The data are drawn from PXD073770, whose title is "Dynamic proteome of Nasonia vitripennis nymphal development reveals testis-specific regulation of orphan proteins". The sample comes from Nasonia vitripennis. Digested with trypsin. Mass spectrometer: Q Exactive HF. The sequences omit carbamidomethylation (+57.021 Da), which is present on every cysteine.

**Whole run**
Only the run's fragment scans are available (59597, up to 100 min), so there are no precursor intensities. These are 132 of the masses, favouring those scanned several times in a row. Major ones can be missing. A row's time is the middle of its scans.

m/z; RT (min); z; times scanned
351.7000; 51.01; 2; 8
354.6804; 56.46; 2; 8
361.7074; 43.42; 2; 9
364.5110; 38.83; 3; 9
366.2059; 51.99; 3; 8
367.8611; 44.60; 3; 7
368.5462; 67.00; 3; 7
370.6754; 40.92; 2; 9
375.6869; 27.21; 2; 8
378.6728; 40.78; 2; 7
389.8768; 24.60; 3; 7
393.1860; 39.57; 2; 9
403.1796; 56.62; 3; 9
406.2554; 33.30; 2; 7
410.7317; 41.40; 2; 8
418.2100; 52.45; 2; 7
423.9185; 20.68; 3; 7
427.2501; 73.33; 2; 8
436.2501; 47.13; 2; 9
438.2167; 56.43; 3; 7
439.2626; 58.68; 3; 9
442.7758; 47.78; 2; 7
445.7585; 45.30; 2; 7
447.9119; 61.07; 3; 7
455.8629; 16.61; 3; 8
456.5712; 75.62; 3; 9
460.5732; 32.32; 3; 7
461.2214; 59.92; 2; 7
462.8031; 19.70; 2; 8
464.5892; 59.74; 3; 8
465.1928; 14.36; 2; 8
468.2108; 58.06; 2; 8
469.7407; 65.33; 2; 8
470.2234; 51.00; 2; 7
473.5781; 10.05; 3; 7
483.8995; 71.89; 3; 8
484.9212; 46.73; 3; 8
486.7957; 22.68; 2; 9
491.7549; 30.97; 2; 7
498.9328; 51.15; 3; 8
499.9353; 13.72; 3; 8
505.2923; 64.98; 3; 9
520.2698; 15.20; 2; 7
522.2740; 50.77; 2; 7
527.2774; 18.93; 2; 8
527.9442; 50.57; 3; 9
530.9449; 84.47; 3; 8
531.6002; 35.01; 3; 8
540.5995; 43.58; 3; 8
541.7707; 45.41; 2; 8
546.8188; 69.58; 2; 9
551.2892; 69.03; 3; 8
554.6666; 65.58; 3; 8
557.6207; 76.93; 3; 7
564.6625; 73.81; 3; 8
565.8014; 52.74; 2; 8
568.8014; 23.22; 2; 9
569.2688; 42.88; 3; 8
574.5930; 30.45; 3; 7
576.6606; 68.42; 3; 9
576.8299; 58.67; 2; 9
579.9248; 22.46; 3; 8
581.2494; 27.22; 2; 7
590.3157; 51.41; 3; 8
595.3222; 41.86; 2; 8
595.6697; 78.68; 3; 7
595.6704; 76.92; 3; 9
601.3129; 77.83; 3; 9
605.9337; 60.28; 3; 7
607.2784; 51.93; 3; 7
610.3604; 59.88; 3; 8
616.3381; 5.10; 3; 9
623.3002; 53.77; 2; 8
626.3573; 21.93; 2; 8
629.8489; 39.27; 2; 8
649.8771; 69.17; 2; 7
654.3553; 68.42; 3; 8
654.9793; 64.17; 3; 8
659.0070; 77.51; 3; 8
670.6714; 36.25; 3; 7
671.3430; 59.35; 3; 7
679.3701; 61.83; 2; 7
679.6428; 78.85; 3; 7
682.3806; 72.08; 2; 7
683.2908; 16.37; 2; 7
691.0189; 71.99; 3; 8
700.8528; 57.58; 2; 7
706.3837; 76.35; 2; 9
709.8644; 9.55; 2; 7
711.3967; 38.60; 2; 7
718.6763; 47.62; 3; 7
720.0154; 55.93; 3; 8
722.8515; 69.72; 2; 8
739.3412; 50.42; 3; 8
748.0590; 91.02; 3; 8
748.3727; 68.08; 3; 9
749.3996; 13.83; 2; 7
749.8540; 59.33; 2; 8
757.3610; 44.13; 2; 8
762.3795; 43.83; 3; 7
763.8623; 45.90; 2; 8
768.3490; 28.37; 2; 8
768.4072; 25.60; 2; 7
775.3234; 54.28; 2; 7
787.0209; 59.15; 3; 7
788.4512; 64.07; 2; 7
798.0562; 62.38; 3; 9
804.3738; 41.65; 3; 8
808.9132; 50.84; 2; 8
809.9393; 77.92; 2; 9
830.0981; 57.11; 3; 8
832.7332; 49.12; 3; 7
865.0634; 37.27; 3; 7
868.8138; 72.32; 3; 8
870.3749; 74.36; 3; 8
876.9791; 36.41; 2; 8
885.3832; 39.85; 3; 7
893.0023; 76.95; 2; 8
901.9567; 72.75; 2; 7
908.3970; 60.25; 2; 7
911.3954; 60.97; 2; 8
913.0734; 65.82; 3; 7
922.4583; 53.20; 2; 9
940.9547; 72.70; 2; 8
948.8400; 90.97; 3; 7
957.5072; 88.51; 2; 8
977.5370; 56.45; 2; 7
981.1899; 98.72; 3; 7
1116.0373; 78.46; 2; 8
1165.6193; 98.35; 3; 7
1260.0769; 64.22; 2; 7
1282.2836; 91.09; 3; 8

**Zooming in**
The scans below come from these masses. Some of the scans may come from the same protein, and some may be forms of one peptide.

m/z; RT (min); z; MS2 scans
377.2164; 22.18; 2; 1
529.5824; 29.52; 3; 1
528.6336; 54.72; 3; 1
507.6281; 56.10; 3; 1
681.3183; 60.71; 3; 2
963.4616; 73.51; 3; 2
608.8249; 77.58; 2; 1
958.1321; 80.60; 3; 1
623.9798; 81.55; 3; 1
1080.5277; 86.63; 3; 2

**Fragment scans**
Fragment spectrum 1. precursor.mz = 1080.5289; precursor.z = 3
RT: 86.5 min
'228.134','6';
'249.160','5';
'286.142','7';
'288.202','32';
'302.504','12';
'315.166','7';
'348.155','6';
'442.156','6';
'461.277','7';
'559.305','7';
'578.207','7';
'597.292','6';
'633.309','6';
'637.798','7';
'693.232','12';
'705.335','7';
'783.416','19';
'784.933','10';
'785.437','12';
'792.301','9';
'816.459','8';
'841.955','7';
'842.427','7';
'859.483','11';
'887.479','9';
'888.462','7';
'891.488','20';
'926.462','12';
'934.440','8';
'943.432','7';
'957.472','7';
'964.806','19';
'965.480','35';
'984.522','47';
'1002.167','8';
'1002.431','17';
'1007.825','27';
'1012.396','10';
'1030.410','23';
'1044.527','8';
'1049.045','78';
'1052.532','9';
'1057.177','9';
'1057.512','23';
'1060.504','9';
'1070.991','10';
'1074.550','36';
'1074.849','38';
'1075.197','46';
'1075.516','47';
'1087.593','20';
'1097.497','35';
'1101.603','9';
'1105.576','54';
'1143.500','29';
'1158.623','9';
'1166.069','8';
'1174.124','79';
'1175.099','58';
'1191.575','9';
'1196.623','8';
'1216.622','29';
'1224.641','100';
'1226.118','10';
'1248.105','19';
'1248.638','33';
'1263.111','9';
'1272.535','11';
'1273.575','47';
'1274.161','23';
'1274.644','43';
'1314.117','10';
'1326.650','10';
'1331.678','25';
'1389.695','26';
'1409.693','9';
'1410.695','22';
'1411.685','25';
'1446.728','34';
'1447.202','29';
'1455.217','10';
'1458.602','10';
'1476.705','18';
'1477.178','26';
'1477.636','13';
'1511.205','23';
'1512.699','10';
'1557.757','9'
Rank 1: AFEDDDVTHIEGEVNPVRDLEIISEELR
Est. probability: 0.99
Next best: -
Matched peaks:
mz,ion
288.202,y2
633.309,y5
859.483,y7
1101.603,y9
1216.622,y10
784.933,y13++
841.955,y14++
891.488,y15++
984.522,y17++
1049.045,y18++
1105.576,y19++
1174.124,y20++
1224.641,y21++
1274.161,y22++
1331.678,y23++
1446.728,y25++
964.806,y25+++
1007.825,y26+++
348.155,b3
578.207,b5
693.232,b6
792.301,b7
1030.410,b9
1143.500,b10
1272.535,b11
1458.602,b13
1476.705,b26++
1012.396,b9-H2O
1074.849,precursor-NH3+++
785.437,y13++ iso1

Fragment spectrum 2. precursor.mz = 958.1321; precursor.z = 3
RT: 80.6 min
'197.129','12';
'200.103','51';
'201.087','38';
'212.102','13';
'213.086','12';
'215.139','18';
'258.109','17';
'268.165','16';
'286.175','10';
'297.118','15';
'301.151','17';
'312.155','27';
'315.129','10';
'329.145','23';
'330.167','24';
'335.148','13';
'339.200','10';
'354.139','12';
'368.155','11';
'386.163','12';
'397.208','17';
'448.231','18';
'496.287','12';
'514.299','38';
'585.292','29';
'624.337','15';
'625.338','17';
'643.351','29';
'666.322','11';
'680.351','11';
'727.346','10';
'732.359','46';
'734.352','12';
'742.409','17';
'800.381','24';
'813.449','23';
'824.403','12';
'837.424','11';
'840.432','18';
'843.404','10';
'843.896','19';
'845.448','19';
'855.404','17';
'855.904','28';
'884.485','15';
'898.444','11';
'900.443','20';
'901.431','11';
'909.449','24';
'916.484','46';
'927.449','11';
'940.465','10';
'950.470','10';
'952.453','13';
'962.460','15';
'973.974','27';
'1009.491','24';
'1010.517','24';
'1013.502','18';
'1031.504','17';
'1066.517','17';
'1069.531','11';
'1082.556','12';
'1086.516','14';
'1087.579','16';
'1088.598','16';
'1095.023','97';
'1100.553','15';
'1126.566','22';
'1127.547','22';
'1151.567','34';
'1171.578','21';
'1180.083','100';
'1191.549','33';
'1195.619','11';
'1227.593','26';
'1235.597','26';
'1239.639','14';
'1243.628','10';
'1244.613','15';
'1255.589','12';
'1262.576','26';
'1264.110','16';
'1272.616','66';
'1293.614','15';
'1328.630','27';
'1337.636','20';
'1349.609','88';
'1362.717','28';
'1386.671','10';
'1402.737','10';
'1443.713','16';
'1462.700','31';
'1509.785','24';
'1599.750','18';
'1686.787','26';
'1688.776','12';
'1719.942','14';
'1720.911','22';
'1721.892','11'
Rank 1: GAAEGQGLGNAFLSHISACDAIFHLCR
Est. probability: 0.90
Next best: -
Matched peaks:
mz,ion
335.148,y2
448.231,y3
585.292,y4
732.359,y5
845.448,y6
916.484,y7
1031.504,y8
1191.549,y9
1262.576,y10
1349.609,y11
1462.700,y12
1599.750,y13
800.381,y13++
1686.787,y14
843.896,y14++
900.443,y15++
973.974,y16++
1009.491,y17++
1066.517,y18++
1095.023,y19++
1151.567,y20++
1180.083,y21++
1272.616,y23++
200.103,b3
329.145,b4
386.163,b5
855.404,b10
1013.502,y8-H2O
1086.516,y19-NH3++
1235.597,y22-NH3++
1264.110,y23-NH3++
1328.630,y24-NH3++
368.155,b5-H2O
666.322,b8-H2O
301.151,a4
952.453,precursor-NH3+++
201.087,internal-AE
258.109,internal-AEG
297.118,internal-EGQ-H2O
315.129,internal-EGQ

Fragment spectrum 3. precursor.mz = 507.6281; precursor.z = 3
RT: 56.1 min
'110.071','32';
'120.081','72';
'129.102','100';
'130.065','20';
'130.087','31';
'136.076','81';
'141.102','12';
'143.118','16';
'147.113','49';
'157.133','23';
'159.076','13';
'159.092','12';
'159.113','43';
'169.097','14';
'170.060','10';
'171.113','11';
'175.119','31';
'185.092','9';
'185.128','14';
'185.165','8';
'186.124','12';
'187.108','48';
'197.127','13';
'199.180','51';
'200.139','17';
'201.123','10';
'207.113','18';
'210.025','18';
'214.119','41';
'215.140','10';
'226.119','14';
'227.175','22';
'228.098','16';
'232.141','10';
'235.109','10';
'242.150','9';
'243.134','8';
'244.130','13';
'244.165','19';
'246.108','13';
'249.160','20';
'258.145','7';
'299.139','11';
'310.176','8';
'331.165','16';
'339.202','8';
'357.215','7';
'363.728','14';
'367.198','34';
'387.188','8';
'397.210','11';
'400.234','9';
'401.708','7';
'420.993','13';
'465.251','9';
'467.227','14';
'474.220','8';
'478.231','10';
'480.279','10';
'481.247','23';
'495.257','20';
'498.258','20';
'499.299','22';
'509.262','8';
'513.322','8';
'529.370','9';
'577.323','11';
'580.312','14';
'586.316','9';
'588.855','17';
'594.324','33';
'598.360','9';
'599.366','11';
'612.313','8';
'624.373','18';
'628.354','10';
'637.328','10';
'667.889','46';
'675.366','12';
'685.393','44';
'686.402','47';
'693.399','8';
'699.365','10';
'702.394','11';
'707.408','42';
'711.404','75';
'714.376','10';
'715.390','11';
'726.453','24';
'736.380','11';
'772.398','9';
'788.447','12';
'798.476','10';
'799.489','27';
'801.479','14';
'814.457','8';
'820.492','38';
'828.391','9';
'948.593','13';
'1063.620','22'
Rank 1: VSSALDKIIVQGYK
Est. probability: 0.99
Next best: -
Matched peaks:
mz,ion
147.113,y1
310.176,y2
367.198,y3
495.257,y4
594.324,y5
707.408,y6
820.492,y7
948.593,y8
1063.620,y9
588.855,y10++
624.373,y11++
667.889,y12++
711.404,y13++
187.108,b2
129.102,y1-H2O
130.087,y1-NH3
478.231,y4-NH3
702.394,y13-H2O++
169.097,b2-H2O
159.113,a2
228.098,internal-SSA-H2O
246.108,internal-SSA
357.215,internal-LDK
387.188,internal-SALD
136.076,imm. Y

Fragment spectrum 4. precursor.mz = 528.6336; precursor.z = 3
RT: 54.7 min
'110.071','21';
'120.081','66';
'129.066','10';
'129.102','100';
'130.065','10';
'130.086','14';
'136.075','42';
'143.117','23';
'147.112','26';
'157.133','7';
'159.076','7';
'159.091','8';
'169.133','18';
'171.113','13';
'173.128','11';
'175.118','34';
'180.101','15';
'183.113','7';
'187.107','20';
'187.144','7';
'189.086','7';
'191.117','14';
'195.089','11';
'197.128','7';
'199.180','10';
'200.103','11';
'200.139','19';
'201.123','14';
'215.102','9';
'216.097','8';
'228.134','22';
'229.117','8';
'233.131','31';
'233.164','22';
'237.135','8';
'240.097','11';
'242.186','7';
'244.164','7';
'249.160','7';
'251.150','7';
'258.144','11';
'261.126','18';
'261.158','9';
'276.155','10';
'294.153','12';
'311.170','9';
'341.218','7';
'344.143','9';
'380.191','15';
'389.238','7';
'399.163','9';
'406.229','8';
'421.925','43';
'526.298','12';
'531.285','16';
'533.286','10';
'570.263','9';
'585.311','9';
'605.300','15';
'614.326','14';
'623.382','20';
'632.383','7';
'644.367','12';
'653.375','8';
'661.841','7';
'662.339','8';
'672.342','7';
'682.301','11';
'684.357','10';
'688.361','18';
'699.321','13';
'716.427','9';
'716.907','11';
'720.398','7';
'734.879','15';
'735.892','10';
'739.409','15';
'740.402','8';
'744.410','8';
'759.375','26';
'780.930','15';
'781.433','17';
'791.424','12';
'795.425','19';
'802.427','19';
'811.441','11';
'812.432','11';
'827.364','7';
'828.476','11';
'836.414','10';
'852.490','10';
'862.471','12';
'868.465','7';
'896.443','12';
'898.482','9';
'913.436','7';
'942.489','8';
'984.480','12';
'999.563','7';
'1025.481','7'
Rank 1: LKDVEFLNVHLEK
Est. probability: 0.99
Next best: -
Matched peaks:
mz,ion
147.112,y1
276.155,y2
389.238,y3
526.298,y4
739.409,y6
852.490,y7
999.563,y8
735.892,y12++
242.186,b2
129.102,y1-H2O
130.086,y1-NH3
258.144,y2-H2O
942.489,b8-NH3
110.071,imm. H
120.081,imm. F

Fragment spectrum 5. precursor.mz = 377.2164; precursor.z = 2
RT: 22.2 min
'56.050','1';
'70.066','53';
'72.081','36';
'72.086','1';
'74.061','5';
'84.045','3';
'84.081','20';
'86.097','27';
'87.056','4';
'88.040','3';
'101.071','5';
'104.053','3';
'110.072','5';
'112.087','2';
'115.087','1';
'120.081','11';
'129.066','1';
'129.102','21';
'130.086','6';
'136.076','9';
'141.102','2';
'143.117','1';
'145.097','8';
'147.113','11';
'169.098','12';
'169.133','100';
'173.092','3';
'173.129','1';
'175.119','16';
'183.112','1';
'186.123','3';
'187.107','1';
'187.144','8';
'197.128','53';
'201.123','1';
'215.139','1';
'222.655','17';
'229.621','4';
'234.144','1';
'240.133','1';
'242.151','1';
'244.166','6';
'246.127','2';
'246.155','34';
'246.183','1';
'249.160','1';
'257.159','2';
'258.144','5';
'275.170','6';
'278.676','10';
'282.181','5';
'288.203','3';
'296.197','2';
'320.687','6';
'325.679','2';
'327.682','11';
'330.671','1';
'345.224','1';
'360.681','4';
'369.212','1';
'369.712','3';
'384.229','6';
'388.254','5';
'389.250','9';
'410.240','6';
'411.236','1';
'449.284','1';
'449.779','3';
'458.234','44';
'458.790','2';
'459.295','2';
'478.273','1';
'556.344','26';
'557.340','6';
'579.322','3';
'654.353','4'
Rank 1: VPVPDAR
Est. probability: 0.95
Next best: -
Matched peaks:
mz,ion
175.119,y1
246.155,y2
458.234,y4
229.621,y4++
654.353,y6
327.682,y6++
197.128,b2
296.197,b3
169.133,a2
70.066,imm. P
72.081,imm. V
88.040,imm. D
112.087,imm. R-NH3

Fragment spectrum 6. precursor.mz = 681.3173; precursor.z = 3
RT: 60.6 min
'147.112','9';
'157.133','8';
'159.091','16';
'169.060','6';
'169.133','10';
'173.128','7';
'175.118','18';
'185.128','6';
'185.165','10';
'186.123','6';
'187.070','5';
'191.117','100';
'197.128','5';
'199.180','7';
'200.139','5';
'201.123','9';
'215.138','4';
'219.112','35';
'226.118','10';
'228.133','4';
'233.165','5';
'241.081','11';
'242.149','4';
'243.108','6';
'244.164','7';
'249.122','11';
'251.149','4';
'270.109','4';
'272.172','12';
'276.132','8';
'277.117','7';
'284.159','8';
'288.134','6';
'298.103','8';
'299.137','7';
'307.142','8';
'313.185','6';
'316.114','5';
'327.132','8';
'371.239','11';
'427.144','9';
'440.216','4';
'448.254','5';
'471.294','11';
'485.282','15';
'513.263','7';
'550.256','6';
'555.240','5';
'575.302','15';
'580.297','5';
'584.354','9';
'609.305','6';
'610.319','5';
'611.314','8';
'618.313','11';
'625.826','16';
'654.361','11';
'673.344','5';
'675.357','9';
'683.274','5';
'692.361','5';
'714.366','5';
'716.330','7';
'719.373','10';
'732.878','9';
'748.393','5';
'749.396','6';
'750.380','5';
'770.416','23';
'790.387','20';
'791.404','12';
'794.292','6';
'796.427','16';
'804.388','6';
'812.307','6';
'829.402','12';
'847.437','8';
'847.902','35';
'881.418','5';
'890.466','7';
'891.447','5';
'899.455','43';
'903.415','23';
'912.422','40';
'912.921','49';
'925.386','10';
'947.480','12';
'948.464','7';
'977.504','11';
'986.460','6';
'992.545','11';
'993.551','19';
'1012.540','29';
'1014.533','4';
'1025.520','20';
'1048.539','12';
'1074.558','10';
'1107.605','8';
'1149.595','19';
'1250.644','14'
Against scan 1, this peptide measures about 1197.63 Da lighter. Shifted by that mass, divided by the ion's charge: scan 1's y20++ to 575.302 (y10++ here), y21++ to 625.826 (y11++ here), y22++ to 675.357 (y12++ here), y23++ to 732.878 (y13++ here), y25++ to 847.902 (y15++ here).
Rank 1: AFEDDDVTHIEGEVNPVR
Est. probability: 0.99
Next best: -
Matched peaks:
mz,ion
175.118,y1
371.239,y3
186.123,y3++
485.282,y4
584.354,y5
770.416,y7
899.455,y8
1012.540,y9
1149.595,y10
575.302,y10++
1250.644,y11
625.826,y11++
675.357,y12++
732.878,y13++
790.387,y14++
847.902,y15++
912.422,y16++
219.112,b2
903.415,y16-H2O++
191.117,a2
169.060,internal-EG-H2O
169.133,internal-PV-CO
173.128,internal-VT-CO
187.070,internal-EG
197.128,internal-PV
201.123,internal-VT
249.122,internal-FE-CO
251.149,internal-HI
277.117,internal-FE
298.103,internal-EGE-H2O
316.114,internal-EGE
440.216,internal-EVNP
912.921,y16++ iso1

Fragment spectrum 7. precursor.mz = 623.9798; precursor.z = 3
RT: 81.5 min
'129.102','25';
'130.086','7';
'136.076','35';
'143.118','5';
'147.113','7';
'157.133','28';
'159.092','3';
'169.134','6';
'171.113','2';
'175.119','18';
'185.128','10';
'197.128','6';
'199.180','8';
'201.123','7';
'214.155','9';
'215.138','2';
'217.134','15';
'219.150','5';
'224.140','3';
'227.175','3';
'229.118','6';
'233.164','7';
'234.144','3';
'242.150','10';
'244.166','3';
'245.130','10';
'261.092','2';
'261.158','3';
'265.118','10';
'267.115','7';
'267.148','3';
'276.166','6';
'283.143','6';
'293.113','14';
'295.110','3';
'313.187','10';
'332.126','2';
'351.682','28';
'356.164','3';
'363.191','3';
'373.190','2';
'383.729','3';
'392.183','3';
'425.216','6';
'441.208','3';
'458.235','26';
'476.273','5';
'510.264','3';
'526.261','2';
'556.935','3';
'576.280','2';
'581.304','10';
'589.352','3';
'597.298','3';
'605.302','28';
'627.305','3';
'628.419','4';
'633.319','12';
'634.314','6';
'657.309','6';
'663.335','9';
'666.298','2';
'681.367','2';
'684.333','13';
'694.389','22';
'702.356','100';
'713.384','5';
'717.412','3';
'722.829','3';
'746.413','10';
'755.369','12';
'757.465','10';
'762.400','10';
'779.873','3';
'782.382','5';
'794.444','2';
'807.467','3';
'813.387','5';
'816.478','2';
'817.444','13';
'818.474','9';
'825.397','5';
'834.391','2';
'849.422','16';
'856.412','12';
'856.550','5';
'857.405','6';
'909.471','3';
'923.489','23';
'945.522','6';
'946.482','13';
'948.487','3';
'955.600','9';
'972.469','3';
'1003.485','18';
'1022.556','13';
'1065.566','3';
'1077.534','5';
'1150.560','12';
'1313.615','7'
Rank 1: ALQLMYFFTAGHDEVK
Est. probability: 0.99
Next best: -
Matched peaks:
mz,ion
147.113,y1
627.305,y5
684.333,y6
755.369,y7
856.412,y8
1003.485,y9
1150.560,y10
1313.615,y11
657.309,y11++
722.829,y12++
185.128,b2
313.187,b3
129.102,y1-H2O
130.086,y1-NH3
834.391,y14-H2O++
702.356,b6-H2O
849.422,b7-H2O
157.133,a2
373.190,internal-QLM
136.076,imm. Y
Likely co-fragmented peptide: FIKEYLEVFPFGPER, 3+, precursor 624.33. Ions: y1 175.119, b2 261.158, y4 458.235, y5 605.302, b6 794.444, b7 923.489, y8 948.487, b8 1022.556, y9 1077.534

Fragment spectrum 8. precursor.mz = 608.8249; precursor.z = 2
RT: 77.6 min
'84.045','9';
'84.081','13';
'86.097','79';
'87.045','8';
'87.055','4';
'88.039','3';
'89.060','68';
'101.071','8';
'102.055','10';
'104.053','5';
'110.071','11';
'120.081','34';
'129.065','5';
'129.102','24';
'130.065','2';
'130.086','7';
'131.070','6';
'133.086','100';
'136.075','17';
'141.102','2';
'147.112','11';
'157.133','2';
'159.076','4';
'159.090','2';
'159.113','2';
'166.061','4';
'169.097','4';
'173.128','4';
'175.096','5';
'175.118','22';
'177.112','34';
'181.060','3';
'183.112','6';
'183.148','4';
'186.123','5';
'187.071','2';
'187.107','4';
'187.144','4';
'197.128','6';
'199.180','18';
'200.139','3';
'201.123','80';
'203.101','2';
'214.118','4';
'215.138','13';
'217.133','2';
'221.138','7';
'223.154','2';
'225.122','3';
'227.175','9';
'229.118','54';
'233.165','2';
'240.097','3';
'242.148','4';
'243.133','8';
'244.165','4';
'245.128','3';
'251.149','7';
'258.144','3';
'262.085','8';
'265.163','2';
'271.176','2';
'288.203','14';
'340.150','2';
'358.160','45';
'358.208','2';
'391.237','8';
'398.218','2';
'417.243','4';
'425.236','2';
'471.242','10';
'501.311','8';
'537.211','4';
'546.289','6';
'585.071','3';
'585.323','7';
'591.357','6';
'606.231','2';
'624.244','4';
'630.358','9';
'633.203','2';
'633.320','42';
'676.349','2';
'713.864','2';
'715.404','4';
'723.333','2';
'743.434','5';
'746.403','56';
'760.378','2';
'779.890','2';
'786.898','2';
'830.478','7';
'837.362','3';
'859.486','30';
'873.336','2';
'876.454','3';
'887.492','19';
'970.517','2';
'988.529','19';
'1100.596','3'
Against scan 1, the neutral mass is about 2022.93 Da lighter. Recurring here: scan 1's y2, y5 and y7.
Rank 1: DLEIISEELR
Est. probability: 0.99
Next best: -
Matched peaks:
mz,ion
175.118,y1
288.203,y2
417.243,y3
546.289,y4
633.320,y5
746.403,y6
859.486,y7
988.529,y8
229.118,b2
358.160,b3
471.242,b4
271.176,y2-NH3
970.517,y8-H2O
340.150,b3-H2O
88.039,a1
201.123,a2
199.180,internal-II-CO
215.138,internal-LE-CO
225.122,internal-LE-H2O
227.175,internal-II
243.133,internal-LE
84.045,imm. E-H2O
86.097,imm. L/I
102.055,imm. E

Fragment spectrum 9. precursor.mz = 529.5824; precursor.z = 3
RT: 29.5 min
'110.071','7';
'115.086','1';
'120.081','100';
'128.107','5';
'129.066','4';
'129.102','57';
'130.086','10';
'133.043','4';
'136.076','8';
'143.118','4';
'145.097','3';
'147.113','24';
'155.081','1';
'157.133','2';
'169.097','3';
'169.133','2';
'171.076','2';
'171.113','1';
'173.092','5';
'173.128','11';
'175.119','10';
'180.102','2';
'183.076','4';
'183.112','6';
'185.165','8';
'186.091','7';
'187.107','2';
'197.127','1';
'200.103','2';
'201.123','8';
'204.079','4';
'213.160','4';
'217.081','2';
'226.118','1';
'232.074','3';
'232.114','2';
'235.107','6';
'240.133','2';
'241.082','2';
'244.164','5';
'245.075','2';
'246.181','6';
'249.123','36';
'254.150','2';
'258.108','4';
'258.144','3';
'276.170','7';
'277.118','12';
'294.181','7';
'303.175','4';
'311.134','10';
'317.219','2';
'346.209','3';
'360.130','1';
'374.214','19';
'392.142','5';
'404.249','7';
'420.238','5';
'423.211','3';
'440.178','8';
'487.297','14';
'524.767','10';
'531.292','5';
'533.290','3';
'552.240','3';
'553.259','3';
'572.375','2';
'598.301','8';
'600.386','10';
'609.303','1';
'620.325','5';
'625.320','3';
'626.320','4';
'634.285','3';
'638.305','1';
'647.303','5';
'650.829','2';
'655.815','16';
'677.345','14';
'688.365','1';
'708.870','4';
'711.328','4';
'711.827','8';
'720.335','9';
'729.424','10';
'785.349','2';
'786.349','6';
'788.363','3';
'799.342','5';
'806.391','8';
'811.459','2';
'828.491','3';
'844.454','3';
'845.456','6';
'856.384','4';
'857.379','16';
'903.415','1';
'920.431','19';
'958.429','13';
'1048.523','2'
Rank 1: FEDFKNEGSESAVK
Est. probability: 0.99
Next best: -
Matched peaks:
mz,ion
147.113,y1
246.181,y2
317.219,y3
404.249,y4
533.290,y5
620.325,y6
677.345,y7
806.391,y8
920.431,y9
1048.523,y10
524.767,y10++
598.301,y11++
655.815,y12++
720.335,y13++
277.118,b2
392.142,b3
129.102,y1-H2O
130.086,y1-NH3
258.144,y5-H2O++
647.303,y12-NH3++
711.328,y13-H2O++
711.827,y13-NH3++
249.123,a2
143.118,internal-AV-CO
171.113,internal-AV
217.081,internal-SE
245.075,internal-ED
276.170,internal-FK
120.081,imm. F

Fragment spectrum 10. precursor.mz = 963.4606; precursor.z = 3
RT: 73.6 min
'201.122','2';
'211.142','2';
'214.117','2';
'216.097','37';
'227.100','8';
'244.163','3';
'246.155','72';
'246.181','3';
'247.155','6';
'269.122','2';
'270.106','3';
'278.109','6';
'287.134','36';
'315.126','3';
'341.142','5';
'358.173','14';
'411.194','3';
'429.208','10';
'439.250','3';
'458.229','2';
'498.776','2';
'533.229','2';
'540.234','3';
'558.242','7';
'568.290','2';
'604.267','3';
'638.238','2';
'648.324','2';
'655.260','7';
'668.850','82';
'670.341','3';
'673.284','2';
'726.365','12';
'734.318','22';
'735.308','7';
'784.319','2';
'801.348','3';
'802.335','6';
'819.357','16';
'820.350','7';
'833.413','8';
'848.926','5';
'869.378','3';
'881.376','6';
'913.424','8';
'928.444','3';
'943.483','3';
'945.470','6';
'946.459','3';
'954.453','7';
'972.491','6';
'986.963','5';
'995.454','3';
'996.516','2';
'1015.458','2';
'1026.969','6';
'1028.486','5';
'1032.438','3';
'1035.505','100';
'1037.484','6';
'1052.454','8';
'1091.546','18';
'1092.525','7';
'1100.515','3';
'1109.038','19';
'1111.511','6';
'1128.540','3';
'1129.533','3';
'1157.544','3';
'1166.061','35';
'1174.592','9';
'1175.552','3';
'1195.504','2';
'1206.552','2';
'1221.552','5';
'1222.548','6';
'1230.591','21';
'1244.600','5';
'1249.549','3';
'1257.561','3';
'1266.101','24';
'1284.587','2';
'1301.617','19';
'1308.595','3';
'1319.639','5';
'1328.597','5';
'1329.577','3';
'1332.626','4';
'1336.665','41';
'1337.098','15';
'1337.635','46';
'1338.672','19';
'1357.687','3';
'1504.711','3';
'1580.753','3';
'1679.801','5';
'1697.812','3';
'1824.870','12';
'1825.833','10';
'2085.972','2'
Rank 1: SQAAAENFPFCTIDPNESRVPVPDAR
Est. probability: 0.99
Next best: -
Matched peaks:
mz,ion
246.155,y2
458.229,y4
498.776,y9++
668.850,y12++
726.365,y13++
1035.505,y18++
1109.038,y19++
1166.061,y20++
1230.591,y21++
1266.101,y22++
1301.617,y23++
216.097,b2
287.134,b3
358.173,b4
429.208,b5
558.242,b6
819.357,b8
1100.515,y19-NH3++
269.122,b3-H2O
270.106,b3-NH3
341.142,b4-NH3
411.194,b5-H2O
540.234,b6-H2O
655.260,b7-NH3
801.348,b8-H2O
802.335,b8-NH3
214.117,internal-AAA
734.318,internal-PFCTID

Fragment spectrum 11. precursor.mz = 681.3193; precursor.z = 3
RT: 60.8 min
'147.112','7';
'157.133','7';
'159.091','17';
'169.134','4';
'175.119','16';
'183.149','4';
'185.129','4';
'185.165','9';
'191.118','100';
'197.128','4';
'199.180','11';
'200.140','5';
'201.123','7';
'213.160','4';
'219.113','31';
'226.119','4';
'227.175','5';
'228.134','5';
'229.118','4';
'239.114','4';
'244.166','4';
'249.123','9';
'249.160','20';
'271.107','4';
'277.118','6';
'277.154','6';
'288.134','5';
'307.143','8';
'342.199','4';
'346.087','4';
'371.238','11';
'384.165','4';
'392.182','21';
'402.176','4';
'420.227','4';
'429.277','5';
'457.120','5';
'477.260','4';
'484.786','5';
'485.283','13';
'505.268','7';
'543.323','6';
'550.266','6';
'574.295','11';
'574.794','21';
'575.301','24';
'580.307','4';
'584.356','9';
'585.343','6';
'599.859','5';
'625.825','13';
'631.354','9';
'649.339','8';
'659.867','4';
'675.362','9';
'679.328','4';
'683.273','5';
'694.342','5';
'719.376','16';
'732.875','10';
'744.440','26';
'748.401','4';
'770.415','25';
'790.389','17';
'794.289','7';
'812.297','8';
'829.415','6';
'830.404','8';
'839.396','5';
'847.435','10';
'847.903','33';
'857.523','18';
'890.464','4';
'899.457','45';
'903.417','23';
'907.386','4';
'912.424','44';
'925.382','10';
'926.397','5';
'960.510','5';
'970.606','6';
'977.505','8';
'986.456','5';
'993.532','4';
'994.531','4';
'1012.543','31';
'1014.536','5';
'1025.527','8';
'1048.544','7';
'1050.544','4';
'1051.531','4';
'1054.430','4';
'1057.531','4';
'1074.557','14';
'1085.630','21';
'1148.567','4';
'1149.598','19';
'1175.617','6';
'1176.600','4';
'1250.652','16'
Same precursor as scan 6 and at about the same time. Shared peaks include scan 6's y10++, y11, y11++, y12++, y13++, y14++, y15++ and y16++.
Rank 1: AFEDDDVTHIEGEVNPVR
Est. probability: 0.99
Next best: -
Matched peaks:
mz,ion
175.119,y1
371.238,y3
485.283,y4
584.356,y5
770.415,y7
899.457,y8
1012.543,y9
1149.598,y10
575.301,y10++
1250.652,y11
625.825,y11++
675.362,y12++
732.875,y13++
790.389,y14++
847.903,y15++
912.424,y16++
219.113,b2
994.531,y9-H2O
839.396,y15-NH3++
903.417,y16-H2O++
191.118,a2
169.134,internal-PV-CO
197.128,internal-PV
201.123,internal-VT
229.118,internal-EV
239.114,internal-TH
249.123,internal-FE-CO
277.118,internal-FE
346.087,internal-DDD

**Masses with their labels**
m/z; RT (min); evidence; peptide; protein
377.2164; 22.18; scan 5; VPVPDAR; Obg-like ATPase 1 (A0A7M7LS78)
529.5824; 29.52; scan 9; FEDFKNEGSESAVK; Obg-like ATPase 1 (A0A7M7LS78)
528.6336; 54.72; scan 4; LKDVEFLNVHLEK; Obg-like ATPase 1 (A0A7M7LS78)
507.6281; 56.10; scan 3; VSSALDKIIVQGYK; Obg-like ATPase 1 (A0A7M7LS78)
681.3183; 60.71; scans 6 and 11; AFEDDDVTHIEGEVNPVR; Obg-like ATPase 1 (A0A7M7LS78)
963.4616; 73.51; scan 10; SQAAAENFPFCTIDPNESRVPVPDAR; Obg-like ATPase 1 (A0A7M7LS78)
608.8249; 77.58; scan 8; DLEIISEELR; Obg-like ATPase 1 (A0A7M7LS78)
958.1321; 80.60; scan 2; GAAEGQGLGNAFLSHISACDAIFHLCR; Obg-like ATPase 1 (A0A7M7LS78)
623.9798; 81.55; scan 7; ALQLMYFFTAGHDEVK; Obg-like ATPase 1 (A0A7M7LS78)
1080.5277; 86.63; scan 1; AFEDDDVTHIEGEVNPVRDLEIISEELR; Obg-like ATPase 1 (A0A7M7LS78)

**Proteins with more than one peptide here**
- Scans 1, 2, 3, 4, 5, 6, 7, 8, 9, 10 and 11: 10 peptides of Obg-like ATPase 1 (A0A7M7LS78). These scans cover residues 44-69, 98-165, 286-315 and 348-361 of its 397 residues.